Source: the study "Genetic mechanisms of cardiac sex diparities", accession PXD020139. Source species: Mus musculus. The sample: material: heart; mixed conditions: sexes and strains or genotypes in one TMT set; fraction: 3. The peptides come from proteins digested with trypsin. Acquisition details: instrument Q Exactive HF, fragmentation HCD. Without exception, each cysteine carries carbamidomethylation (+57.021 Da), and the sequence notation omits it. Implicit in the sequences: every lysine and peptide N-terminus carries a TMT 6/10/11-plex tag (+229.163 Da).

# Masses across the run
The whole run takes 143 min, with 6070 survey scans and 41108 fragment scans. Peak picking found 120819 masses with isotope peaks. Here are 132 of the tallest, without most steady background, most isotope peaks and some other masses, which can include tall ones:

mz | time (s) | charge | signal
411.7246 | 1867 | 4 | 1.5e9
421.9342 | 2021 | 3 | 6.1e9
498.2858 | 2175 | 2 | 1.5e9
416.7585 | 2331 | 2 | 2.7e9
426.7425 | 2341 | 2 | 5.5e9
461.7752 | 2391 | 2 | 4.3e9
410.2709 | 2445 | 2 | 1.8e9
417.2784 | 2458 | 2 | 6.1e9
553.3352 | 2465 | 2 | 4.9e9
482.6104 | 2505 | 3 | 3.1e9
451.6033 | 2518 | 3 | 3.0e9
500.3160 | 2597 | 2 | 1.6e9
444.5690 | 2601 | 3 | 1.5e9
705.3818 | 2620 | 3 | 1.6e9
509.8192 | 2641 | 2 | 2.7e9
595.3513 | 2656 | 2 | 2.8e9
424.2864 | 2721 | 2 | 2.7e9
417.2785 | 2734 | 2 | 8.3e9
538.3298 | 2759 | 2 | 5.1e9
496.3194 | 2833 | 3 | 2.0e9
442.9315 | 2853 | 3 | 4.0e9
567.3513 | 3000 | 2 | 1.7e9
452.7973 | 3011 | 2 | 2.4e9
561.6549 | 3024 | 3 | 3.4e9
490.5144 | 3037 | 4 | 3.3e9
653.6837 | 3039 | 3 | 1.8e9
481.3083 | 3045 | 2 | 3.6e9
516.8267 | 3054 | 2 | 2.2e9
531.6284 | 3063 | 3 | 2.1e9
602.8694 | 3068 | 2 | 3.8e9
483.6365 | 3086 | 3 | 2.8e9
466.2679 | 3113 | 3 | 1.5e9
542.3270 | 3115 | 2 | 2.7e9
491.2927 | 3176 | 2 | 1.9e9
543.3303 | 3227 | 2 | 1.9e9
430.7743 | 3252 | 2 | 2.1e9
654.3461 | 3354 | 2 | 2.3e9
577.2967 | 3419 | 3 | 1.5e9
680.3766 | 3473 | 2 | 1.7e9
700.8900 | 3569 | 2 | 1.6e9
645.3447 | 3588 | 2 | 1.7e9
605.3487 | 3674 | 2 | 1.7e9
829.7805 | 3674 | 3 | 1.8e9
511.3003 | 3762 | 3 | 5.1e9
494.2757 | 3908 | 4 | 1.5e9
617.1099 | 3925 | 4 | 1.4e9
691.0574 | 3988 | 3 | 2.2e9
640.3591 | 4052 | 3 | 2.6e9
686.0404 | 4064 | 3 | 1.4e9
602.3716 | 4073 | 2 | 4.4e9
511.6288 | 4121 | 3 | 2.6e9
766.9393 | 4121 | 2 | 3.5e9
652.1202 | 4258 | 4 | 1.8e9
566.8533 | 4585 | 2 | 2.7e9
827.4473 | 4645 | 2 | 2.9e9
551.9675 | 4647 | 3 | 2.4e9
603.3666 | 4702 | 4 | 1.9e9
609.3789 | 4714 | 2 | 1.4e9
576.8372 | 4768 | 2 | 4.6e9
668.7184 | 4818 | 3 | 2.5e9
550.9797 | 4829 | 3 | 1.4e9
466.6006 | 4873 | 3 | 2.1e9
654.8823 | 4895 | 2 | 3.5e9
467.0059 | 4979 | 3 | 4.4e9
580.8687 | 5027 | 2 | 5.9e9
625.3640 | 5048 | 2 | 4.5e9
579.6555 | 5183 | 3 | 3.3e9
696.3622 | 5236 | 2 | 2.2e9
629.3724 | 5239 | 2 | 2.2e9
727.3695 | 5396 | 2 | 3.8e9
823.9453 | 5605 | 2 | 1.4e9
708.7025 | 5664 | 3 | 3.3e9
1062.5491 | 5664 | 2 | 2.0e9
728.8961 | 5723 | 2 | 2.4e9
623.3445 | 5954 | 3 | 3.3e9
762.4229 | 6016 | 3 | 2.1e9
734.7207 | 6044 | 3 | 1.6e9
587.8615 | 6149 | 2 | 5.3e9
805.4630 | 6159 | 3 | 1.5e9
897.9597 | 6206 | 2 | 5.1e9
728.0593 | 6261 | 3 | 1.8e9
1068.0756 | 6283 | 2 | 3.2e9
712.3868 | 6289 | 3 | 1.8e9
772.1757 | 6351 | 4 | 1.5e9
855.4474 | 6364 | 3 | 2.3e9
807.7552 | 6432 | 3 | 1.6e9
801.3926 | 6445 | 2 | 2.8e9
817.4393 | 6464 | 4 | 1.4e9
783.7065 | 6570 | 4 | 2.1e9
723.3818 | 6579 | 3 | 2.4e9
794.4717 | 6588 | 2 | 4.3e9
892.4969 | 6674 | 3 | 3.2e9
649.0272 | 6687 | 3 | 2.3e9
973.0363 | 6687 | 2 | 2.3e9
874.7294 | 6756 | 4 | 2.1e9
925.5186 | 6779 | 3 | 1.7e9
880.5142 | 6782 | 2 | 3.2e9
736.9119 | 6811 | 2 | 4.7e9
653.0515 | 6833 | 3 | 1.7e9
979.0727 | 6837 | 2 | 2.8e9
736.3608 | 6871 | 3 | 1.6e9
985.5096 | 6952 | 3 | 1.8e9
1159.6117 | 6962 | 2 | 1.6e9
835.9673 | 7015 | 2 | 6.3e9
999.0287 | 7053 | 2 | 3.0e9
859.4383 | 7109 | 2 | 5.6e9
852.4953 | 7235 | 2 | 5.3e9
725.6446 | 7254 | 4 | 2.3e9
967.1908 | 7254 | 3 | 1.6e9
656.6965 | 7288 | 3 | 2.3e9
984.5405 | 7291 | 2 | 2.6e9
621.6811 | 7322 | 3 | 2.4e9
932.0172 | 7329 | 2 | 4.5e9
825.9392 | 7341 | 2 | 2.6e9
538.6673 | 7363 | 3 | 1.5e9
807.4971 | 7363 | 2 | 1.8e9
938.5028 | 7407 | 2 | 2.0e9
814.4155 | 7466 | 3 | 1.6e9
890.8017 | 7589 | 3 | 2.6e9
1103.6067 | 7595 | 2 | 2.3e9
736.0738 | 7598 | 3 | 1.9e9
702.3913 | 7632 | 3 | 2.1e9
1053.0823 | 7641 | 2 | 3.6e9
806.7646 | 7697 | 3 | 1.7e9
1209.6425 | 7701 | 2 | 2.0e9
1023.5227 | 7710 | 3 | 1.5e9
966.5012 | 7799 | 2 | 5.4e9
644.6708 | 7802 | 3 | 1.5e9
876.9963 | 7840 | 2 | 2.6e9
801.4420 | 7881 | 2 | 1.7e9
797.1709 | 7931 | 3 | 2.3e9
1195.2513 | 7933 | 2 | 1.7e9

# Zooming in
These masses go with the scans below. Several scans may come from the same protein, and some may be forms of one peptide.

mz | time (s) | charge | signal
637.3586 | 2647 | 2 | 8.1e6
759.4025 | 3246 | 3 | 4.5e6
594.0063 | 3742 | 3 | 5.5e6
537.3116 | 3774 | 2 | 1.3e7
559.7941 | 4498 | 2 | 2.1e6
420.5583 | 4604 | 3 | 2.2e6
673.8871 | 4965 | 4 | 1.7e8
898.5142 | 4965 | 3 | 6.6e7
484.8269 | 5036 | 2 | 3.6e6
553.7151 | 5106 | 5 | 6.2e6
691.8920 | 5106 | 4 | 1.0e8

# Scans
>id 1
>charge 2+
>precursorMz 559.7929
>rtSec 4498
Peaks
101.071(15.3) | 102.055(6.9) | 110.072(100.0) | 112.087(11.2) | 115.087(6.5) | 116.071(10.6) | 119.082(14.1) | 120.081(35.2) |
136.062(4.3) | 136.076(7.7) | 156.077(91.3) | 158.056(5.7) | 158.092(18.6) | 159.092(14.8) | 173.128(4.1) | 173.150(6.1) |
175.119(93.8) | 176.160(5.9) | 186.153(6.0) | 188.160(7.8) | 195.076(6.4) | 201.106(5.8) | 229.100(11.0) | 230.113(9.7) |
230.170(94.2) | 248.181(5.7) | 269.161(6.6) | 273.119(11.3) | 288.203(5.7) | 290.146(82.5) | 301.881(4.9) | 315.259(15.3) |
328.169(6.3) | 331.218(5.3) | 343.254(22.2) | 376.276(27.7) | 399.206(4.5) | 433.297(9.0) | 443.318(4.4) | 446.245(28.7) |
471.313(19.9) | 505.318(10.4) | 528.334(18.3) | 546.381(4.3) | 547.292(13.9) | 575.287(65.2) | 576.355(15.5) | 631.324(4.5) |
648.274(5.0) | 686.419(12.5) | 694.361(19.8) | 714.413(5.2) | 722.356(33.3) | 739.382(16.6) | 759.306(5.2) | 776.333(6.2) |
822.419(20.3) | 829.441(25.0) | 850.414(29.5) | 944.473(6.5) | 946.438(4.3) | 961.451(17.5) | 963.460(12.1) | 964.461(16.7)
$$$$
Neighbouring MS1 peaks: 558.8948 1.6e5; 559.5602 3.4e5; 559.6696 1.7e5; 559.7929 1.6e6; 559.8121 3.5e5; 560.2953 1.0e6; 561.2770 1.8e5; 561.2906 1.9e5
Candidate peptides:
* LQGWDDR (0.99)
Assignments: 230.170 -> tag ion; 175.119 -> y1; 290.146 -> y2; 829.441 -> b5; 343.254 -> b1; 471.313 -> b2; 158.092 -> y1-NH3; 528.334 -> b3; 101.071 -> immonium Q; 315.259 -> a1; 159.092 -> immonium W; 686.419 -> a4; 273.119 -> y2-NH3; 112.087 -> immonium R-NH3; 944.473 -> b6; 776.333 -> y6; 714.413 -> b4; 759.306 -> y6-NH3; 648.274 -> y5; 443.318 -> a2

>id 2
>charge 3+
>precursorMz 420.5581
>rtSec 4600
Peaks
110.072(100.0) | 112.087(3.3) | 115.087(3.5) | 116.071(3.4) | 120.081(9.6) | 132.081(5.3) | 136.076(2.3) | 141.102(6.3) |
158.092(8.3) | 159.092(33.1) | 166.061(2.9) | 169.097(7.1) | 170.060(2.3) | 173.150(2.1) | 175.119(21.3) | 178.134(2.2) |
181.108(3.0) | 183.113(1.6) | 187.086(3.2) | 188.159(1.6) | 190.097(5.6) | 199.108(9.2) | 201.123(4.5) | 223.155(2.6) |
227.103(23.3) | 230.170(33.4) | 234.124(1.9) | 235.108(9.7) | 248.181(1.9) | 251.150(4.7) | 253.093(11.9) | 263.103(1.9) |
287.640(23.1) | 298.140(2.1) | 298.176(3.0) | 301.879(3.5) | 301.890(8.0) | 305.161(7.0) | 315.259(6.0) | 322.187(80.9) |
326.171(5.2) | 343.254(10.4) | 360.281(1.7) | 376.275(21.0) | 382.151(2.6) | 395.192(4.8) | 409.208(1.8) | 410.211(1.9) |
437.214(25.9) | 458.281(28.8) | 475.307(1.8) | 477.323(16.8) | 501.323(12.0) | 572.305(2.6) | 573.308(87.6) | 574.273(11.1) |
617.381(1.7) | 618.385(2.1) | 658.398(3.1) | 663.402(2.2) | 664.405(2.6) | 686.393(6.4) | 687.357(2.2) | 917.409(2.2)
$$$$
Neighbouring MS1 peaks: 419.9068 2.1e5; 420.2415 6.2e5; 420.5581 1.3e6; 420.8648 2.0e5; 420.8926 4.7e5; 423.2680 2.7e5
Candidate peptides:
* IDDLHDFR (0.99)
Assignments: 110.072 -> immonium H; 573.308 -> b3; 322.187 -> y2; 230.170 -> tag ion; 458.281 -> b2; 437.214 -> y3; 287.640 -> y4^2; 175.119 -> y1; 253.093 -> int(HD); 574.273 -> y4; 343.254 -> b1; 235.108 -> int(DF-CO); 120.081 -> immonium F; 158.092 -> y1-NH3; 305.161 -> y2-NH3; 686.393 -> b4; 315.259 -> a1; 251.150 -> int(LH); 112.087 -> immonium R-NH3; 658.398 -> a4; 223.155 -> int(LH-CO); 687.357 -> y5; 917.409 -> y7; 263.103 -> int(DF)

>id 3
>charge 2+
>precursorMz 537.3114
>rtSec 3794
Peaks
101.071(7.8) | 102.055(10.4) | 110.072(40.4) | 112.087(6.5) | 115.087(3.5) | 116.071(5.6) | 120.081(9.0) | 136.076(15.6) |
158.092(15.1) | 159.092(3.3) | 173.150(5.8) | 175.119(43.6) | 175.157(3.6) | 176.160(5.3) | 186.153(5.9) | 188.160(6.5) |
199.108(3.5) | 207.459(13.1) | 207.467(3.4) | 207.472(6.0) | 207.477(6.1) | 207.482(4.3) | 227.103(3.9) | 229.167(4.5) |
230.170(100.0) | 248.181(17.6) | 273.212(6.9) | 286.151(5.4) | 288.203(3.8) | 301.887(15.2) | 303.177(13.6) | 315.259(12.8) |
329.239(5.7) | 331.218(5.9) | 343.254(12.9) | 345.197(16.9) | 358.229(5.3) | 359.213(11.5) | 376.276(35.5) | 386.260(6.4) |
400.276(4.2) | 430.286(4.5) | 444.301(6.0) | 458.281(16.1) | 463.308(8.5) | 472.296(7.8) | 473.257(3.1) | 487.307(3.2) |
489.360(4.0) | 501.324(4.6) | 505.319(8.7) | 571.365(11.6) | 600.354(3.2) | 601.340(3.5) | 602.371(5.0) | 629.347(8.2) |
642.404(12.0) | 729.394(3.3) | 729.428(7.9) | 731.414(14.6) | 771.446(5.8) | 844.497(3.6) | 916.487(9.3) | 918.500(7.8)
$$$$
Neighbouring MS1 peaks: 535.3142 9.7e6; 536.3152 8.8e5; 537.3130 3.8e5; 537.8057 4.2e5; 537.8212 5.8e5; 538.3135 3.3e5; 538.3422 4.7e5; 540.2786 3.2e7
Candidate peptides:
* DLLAEQR (0.85)
Assignments: 230.170 -> tag ion; 175.119 -> y1; 345.197 -> b1; 458.281 -> b2; 158.092 -> y1-NH3; 303.177 -> y2; 642.404 -> b4; 571.365 -> b3; 102.055 -> immonium E; 729.428 -> y6; 101.071 -> immonium Q; 112.087 -> immonium R-NH3; 771.446 -> b5; 286.151 -> y2-NH3; 430.286 -> a2

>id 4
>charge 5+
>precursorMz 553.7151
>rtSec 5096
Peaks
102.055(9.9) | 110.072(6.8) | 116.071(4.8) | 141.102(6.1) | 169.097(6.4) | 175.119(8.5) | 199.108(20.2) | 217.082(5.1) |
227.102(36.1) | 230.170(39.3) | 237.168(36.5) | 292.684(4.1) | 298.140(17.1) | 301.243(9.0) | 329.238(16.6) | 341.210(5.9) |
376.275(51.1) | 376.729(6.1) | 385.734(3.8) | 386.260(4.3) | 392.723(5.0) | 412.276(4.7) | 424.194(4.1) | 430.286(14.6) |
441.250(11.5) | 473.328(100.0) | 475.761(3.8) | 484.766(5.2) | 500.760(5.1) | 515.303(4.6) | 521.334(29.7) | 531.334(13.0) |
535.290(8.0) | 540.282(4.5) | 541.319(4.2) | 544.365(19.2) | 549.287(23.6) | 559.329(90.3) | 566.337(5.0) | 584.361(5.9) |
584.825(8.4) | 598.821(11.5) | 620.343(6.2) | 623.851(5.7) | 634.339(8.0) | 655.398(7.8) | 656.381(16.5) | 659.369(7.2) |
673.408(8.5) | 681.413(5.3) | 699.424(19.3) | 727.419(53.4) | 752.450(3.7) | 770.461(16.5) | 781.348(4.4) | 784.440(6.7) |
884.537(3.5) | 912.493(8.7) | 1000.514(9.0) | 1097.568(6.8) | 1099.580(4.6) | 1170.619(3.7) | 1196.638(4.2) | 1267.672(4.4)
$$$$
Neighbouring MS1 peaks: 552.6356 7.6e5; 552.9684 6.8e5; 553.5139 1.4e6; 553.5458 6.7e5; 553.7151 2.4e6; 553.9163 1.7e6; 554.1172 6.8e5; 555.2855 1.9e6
Candidate peptides:
* VTEPAPPEKAESEVAPEAPK at M+1 (0.99)
Assignments: 473.328 -> y2; 559.329 -> b3; 727.419 -> b5; 376.275 -> y1; 230.170 -> tag ion; 237.168 -> y2^2; 227.102 -> int(EP); 199.108 -> int(EP-CO); 699.424 -> a5; 544.365 -> y3; 298.140 -> int(EPA); 329.238 -> b1; 770.461 -> y5; 656.381 -> b4; 430.286 -> b2; 531.334 -> a3; 102.055 -> immonium E; 301.243 -> a1; 912.493 -> b13^2; 673.408 -> y4; 634.339 -> y10-H2O^2; 655.398 -> y4-H2O; 784.440 -> int(PEKAE); 169.097 -> int(PA); 141.102 -> int(PA-CO); 376.729 -> y5-H2O^2; 584.361 -> int(PEK); 681.413 -> int(PPEK); 217.082 -> int(ES); 412.276 -> b2-H2O; 1267.672 -> y10-H2O; 541.319 -> b3-H2O; 385.734 -> y5^2; 752.450 -> y5-H2O

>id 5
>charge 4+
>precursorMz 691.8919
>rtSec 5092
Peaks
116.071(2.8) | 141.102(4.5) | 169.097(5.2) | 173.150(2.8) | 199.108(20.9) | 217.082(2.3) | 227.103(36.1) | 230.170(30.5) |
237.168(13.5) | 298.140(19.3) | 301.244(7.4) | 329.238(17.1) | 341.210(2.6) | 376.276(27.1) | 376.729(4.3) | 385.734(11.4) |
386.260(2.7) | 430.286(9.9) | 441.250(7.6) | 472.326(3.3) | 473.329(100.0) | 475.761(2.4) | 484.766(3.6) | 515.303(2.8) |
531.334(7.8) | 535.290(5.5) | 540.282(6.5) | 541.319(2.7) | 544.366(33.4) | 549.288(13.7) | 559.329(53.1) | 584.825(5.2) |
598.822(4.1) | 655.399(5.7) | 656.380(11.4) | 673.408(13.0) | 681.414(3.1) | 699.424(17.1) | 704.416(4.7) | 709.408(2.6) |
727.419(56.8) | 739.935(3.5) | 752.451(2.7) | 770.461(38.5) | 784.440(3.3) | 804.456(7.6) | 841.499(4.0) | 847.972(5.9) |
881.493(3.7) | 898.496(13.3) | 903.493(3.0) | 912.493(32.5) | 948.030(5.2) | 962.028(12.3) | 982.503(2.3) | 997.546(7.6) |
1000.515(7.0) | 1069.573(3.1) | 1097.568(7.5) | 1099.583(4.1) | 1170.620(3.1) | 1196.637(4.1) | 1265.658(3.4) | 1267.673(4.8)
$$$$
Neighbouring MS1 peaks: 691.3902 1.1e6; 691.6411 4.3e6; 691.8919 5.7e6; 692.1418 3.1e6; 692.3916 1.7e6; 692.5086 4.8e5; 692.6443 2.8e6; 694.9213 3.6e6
Candidate peptides:
* VTEPAPPEKAESEVAPEAPK at M+1 (0.99)
Assignments: 473.329 -> y2; 727.419 -> b5; 559.329 -> b3; 770.461 -> y5; 227.103 -> int(EP); 544.366 -> y3; 912.493 -> b13^2; 230.170 -> tag ion; 376.276 -> y1; 199.108 -> int(EP-CO); 298.140 -> int(EPA); 699.424 -> a5; 329.238 -> b1; 237.168 -> y2^2; 673.408 -> y4; 962.028 -> b14^2; 385.734 -> y5^2; 656.380 -> b4; 430.286 -> b2; 531.334 -> a3; 997.546 -> b15^2; 804.456 -> b11^2; 301.244 -> a1; 847.972 -> b12^2; 655.399 -> y4-H2O; 169.097 -> int(PA); 1267.673 -> y10-H2O; 704.416 -> b9^2; 141.102 -> int(PA-CO); 376.729 -> y5-H2O^2; 841.499 -> y6; 881.493 -> int(PPEKAE); 739.935 -> b10^2; 784.440 -> int(PEKAE); 681.414 -> int(PPEK); 903.493 -> b13-H2O^2; 752.451 -> y5-H2O; 541.319 -> b3-H2O; 709.408 -> b5-H2O; 217.082 -> int(ES)

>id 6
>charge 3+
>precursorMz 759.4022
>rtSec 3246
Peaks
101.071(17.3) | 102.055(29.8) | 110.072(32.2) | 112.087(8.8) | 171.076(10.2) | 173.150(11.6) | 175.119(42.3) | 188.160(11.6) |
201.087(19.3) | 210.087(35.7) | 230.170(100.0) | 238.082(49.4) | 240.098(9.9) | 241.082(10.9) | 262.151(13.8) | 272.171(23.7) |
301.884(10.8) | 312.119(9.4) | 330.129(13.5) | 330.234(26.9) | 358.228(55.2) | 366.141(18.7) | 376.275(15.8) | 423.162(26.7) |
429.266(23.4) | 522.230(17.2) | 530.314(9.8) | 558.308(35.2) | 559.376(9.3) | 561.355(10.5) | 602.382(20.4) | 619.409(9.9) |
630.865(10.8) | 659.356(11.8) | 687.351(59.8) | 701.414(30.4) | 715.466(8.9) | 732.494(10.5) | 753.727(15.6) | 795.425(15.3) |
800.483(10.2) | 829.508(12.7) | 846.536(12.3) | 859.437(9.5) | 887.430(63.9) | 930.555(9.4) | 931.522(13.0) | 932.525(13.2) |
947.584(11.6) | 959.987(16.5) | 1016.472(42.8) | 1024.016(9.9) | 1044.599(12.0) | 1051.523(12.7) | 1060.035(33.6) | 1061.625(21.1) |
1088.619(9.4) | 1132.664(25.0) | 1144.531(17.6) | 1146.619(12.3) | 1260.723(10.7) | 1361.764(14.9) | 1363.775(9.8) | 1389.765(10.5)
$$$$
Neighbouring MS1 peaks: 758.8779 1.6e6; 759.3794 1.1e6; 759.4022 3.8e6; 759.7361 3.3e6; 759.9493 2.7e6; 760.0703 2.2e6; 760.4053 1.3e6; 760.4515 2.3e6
Candidate peptides: unassigned

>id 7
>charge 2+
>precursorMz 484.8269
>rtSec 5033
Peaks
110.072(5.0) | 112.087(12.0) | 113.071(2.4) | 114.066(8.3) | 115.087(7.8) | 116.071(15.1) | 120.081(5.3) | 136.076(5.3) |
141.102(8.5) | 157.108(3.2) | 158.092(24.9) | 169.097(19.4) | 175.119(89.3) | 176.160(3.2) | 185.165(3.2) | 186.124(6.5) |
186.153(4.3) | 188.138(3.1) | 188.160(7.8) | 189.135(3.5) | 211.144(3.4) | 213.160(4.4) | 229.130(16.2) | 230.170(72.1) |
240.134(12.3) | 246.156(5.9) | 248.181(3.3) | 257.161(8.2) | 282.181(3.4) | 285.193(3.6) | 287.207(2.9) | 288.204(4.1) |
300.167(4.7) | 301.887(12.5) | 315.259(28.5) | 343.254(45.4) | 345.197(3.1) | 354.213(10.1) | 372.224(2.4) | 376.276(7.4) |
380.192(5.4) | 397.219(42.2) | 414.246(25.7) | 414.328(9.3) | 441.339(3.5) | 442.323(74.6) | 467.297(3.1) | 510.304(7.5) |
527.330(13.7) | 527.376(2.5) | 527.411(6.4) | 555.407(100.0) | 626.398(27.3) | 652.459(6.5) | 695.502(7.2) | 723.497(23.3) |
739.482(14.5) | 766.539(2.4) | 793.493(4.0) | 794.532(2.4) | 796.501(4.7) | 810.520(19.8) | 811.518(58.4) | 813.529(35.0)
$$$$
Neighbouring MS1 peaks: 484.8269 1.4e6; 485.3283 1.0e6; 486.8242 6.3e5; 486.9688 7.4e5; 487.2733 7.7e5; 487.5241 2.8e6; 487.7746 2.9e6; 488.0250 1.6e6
Candidate peptides:
* LVLPAAR (0.99)
Assignments: 555.407 -> b3; 175.119 -> y1; 442.323 -> b2; 230.170 -> tag ion; 343.254 -> b1; 397.219 -> y4-NH3; 315.259 -> a1; 626.398 -> y6; 414.246 -> y4; 158.092 -> y1-NH3; 723.497 -> b5; 169.097 -> int(PA); 229.130 -> y2-NH3; 527.330 -> y5; 240.134 -> int(PAA); 112.087 -> immonium R-NH3; 414.328 -> a2; 141.102 -> int(PA-CO); 510.304 -> y5-NH3; 695.502 -> a5; 652.459 -> b4; 527.411 -> a3; 246.156 -> y2; 300.167 -> y3-NH3; 213.160 -> int(VL); 282.181 -> int(LPA); 211.144 -> int(LP); 185.165 -> int(VL-CO); 157.108 -> y1-H2O; 794.532 -> b6; 766.539 -> a6

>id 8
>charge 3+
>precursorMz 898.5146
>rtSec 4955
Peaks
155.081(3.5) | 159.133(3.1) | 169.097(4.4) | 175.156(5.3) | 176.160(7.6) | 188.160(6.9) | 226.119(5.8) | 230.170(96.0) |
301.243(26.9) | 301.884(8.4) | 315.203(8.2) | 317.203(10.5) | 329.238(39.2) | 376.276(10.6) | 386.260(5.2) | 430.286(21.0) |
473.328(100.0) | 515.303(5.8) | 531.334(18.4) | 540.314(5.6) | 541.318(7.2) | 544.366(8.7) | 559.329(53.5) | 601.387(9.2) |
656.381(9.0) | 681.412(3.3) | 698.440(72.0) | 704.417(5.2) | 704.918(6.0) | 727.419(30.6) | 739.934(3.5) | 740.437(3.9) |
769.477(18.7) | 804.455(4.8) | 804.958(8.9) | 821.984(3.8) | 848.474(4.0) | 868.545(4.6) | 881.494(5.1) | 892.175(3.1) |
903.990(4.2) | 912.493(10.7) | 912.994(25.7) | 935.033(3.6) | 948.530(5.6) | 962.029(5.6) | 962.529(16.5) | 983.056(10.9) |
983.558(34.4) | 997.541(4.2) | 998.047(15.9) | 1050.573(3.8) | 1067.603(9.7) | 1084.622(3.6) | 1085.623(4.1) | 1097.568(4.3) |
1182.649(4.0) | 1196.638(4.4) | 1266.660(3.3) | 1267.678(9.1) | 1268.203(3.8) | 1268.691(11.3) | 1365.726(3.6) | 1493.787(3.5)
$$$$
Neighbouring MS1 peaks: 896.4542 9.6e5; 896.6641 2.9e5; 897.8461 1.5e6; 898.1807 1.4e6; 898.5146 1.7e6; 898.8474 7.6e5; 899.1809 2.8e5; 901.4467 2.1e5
Candidate peptides:
* VTEPAPPEKAESEVAPGAPK at M+2 (0.99)
Assignments: 473.328 -> y2; 230.170 -> tag ion; 698.440 -> y5; 559.329 -> b3; 329.238 -> b1; 983.558 -> y15^2 13C; 727.419 -> b5; 301.243 -> a1; 912.994 -> b13^2 13C; 430.286 -> b2; 769.477 -> y6; 531.334 -> a3; 962.529 -> b14^2 13C; 998.047 -> b15^2 13C; 1268.691 -> y11-NH3 13C; 983.056 -> y15^2; 912.493 -> b13^2; 376.276 -> y1; 1067.603 -> y9-NH3; 601.387 -> y4; 1267.678 -> y11-NH3; 656.381 -> b4; 804.958 -> b11^2 13C; 544.366 -> y3; 541.318 -> b3-H2O; 704.918 -> b9^2 13C; 226.119 -> int(APG); 962.029 -> b14^2; 704.417 -> b9^2; 881.494 -> int(PPEKAE); 804.455 -> b11^2; 868.545 -> y7; 169.097 -> int(PA); 1196.638 -> y10-NH3; 997.541 -> b15^2; 1085.623 -> y9 13C; 740.437 -> b10^2 13C; 1050.573 -> b8; 1084.622 -> y9; 739.934 -> b10^2; 155.081 -> int(PG); 681.412 -> y5-NH3; 892.175 -> precursor-NH3^3

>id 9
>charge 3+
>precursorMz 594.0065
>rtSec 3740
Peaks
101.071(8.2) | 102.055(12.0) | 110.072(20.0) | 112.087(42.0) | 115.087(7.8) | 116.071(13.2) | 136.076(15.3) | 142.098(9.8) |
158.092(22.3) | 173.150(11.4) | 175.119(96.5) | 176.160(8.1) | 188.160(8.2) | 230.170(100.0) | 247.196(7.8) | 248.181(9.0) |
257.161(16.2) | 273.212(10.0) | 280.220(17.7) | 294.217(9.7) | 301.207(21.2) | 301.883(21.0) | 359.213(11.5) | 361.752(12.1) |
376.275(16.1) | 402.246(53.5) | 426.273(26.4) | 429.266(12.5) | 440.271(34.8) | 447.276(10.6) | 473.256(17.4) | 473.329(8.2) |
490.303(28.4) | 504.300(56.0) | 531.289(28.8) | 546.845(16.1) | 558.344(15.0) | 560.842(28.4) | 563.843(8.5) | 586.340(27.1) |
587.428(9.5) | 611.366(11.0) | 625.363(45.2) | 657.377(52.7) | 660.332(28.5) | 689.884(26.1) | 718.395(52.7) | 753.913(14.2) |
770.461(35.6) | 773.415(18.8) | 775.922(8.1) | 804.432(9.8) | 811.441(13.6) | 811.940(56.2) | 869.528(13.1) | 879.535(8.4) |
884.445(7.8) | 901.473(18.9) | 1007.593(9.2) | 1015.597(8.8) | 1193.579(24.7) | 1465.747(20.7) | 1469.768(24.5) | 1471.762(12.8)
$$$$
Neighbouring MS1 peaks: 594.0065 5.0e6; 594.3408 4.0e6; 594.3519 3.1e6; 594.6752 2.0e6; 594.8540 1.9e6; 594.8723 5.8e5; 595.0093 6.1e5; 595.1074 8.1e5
Candidate peptides:
* KYEQIEEGAVR (0.99)
Assignments: 230.170 -> tag ion; 175.119 -> y1; 504.300 -> b4^2; 402.246 -> y4; 718.395 -> b8^2; 625.363 -> b6^2; 112.087 -> immonium R-NH3; 440.271 -> b3^2; 531.289 -> y5; 660.332 -> y6; 560.842 -> b5^2; 689.884 -> b7^2; 1193.579 -> y10; 158.092 -> y1-NH3; 901.473 -> y8; 773.415 -> y7; 257.161 -> y2-NH3; 136.076 -> immonium Y; 753.913 -> b9^2; 102.055 -> immonium E; 294.217 -> b1^2; 587.428 -> b1; 1007.593 -> b4; 879.535 -> b3; 101.071 -> immonium Q; 884.445 -> y8-NH3

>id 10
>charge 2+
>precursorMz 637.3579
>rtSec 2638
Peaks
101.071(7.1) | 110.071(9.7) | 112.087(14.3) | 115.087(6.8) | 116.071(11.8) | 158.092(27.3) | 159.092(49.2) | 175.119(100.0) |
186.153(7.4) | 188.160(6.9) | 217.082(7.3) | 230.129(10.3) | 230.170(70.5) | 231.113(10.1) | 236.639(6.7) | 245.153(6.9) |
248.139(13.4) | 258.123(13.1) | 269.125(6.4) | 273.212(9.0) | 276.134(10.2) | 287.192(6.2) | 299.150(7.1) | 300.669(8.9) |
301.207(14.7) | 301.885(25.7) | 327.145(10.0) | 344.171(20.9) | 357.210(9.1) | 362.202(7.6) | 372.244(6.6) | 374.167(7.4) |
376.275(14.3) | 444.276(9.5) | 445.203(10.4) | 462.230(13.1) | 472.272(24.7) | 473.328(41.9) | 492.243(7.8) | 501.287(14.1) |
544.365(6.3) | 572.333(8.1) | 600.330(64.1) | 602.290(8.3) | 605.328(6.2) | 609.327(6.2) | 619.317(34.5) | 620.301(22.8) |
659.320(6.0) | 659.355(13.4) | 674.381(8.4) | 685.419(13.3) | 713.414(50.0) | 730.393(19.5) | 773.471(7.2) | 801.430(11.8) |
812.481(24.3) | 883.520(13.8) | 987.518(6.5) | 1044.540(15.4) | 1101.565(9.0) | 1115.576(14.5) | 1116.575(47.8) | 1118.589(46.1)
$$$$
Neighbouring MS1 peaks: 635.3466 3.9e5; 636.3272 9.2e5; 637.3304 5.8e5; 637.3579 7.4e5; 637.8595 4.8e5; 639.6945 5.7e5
Candidate peptides:
* GGQQLVASER (0.99)
Assignments: 175.119 -> y1; 230.170 -> tag ion; 600.330 -> b4; 713.414 -> b5; 158.092 -> y1-NH3; 472.272 -> b3; 812.481 -> b6; 112.087 -> immonium R-NH3; 883.520 -> b7; 685.419 -> a5; 462.230 -> y4; 445.203 -> y4-NH3; 444.276 -> a3; 674.381 -> y6; 572.333 -> a4; 374.167 -> y3-NH3; 101.071 -> immonium Q; 987.518 -> y9; 287.192 -> b1

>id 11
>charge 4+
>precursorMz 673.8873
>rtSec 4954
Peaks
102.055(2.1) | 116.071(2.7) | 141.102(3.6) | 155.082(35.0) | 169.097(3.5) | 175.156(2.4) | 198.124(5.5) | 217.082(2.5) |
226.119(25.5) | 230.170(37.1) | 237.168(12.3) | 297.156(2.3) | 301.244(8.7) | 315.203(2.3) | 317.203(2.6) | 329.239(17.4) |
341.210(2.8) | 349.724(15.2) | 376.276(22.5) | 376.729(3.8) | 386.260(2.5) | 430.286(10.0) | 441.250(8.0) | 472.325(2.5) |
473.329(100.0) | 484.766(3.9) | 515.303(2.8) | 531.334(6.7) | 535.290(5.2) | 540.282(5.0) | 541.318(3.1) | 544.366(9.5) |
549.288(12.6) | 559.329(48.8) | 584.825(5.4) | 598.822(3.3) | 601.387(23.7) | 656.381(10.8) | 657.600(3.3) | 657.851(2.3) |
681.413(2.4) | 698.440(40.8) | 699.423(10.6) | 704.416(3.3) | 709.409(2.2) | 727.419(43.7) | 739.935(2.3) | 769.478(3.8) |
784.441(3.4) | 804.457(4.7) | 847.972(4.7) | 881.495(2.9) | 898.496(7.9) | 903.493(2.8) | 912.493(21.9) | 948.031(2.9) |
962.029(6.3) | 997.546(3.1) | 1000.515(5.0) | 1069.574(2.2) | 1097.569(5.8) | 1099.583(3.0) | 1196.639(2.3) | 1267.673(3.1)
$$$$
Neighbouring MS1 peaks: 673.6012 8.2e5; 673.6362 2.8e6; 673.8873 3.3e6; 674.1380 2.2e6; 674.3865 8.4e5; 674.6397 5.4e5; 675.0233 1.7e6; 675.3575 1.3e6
Candidate peptides:
* VTEPAPPEKAESEVAPGAPK at M+1 (0.99)
Assignments: 473.329 -> y2; 559.329 -> b3; 727.419 -> b5; 698.440 -> y5; 230.170 -> tag ion; 155.082 -> int(PG); 226.119 -> int(APG); 601.387 -> y4; 376.276 -> y1; 912.493 -> b13^2; 329.239 -> b1; 349.724 -> y5^2; 237.168 -> y2^2; 656.381 -> b4; 699.423 -> a5; 430.286 -> b2; 544.366 -> y3; 301.244 -> a1; 531.334 -> a3; 962.029 -> b14^2; 804.457 -> b11^2; 847.972 -> b12^2; 769.478 -> y6; 376.729 -> y6-NH3^2; 141.102 -> int(PA-CO); 169.097 -> int(PA); 784.441 -> int(PEKAE); 598.822 -> y10-NH3^2; 704.416 -> b9^2; 997.546 -> b15^2; 541.318 -> b3-H2O; 1267.673 -> y11-NH3; 881.495 -> int(PPEKAE); 341.210 -> y5-NH3^2; 903.493 -> b13-H2O^2; 217.082 -> int(ES); 681.413 -> y5-NH3; 297.156 -> int(APGA); 1196.639 -> y10-NH3; 739.935 -> b10^2; 709.409 -> b5-H2O; 102.055 -> immonium E

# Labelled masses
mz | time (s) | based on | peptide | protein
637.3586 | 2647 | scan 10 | GGQQLVASER | Obsl1
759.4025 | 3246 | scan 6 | not assigned | -
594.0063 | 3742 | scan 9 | KYEQIEEGAVR | Obsl1
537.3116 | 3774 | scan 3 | DLLAEQR | Them6
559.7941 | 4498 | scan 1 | LQGWDDR | Them6
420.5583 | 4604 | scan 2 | IDDLHDFR | Homer2
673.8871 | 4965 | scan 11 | VTEPAPPEKAESEVAPGAPK at M+1 | a variant or close relative of Mybpc3
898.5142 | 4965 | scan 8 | VTEPAPPEKAESEVAPGAPK at M+2 | a variant or close relative of Mybpc3
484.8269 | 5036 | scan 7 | LVLPAAR | Obsl1 (or a close relative)
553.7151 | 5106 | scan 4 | VTEPAPPEKAESEVAPEAPK at M+1 | a variant or close relative of Mybpc3
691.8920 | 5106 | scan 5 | VTEPAPPEKAESEVAPEAPK at M+1 | a variant or close relative of Mybpc3

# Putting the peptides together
- Scans 1 and 3: 2 peptides of Protein THEM6 (Them6, Q80ZW2). These scans cover residues 43-49 and 123-129 of its 207 residues.
- Scans 4, 5, 8 and 11: 2 peptides of Myosin-binding protein C, cardiac-type (Mybpc3, O70468) or of its close relatives.
- Scans 7, 9 and 10: 3 peptides of Obscurin-like protein 1 (Obsl1, D3YYU8). These scans cover residues 48-57, 385-395 and 864-870 of its 1804 residues. 1 of the peptides could also come from a close relative.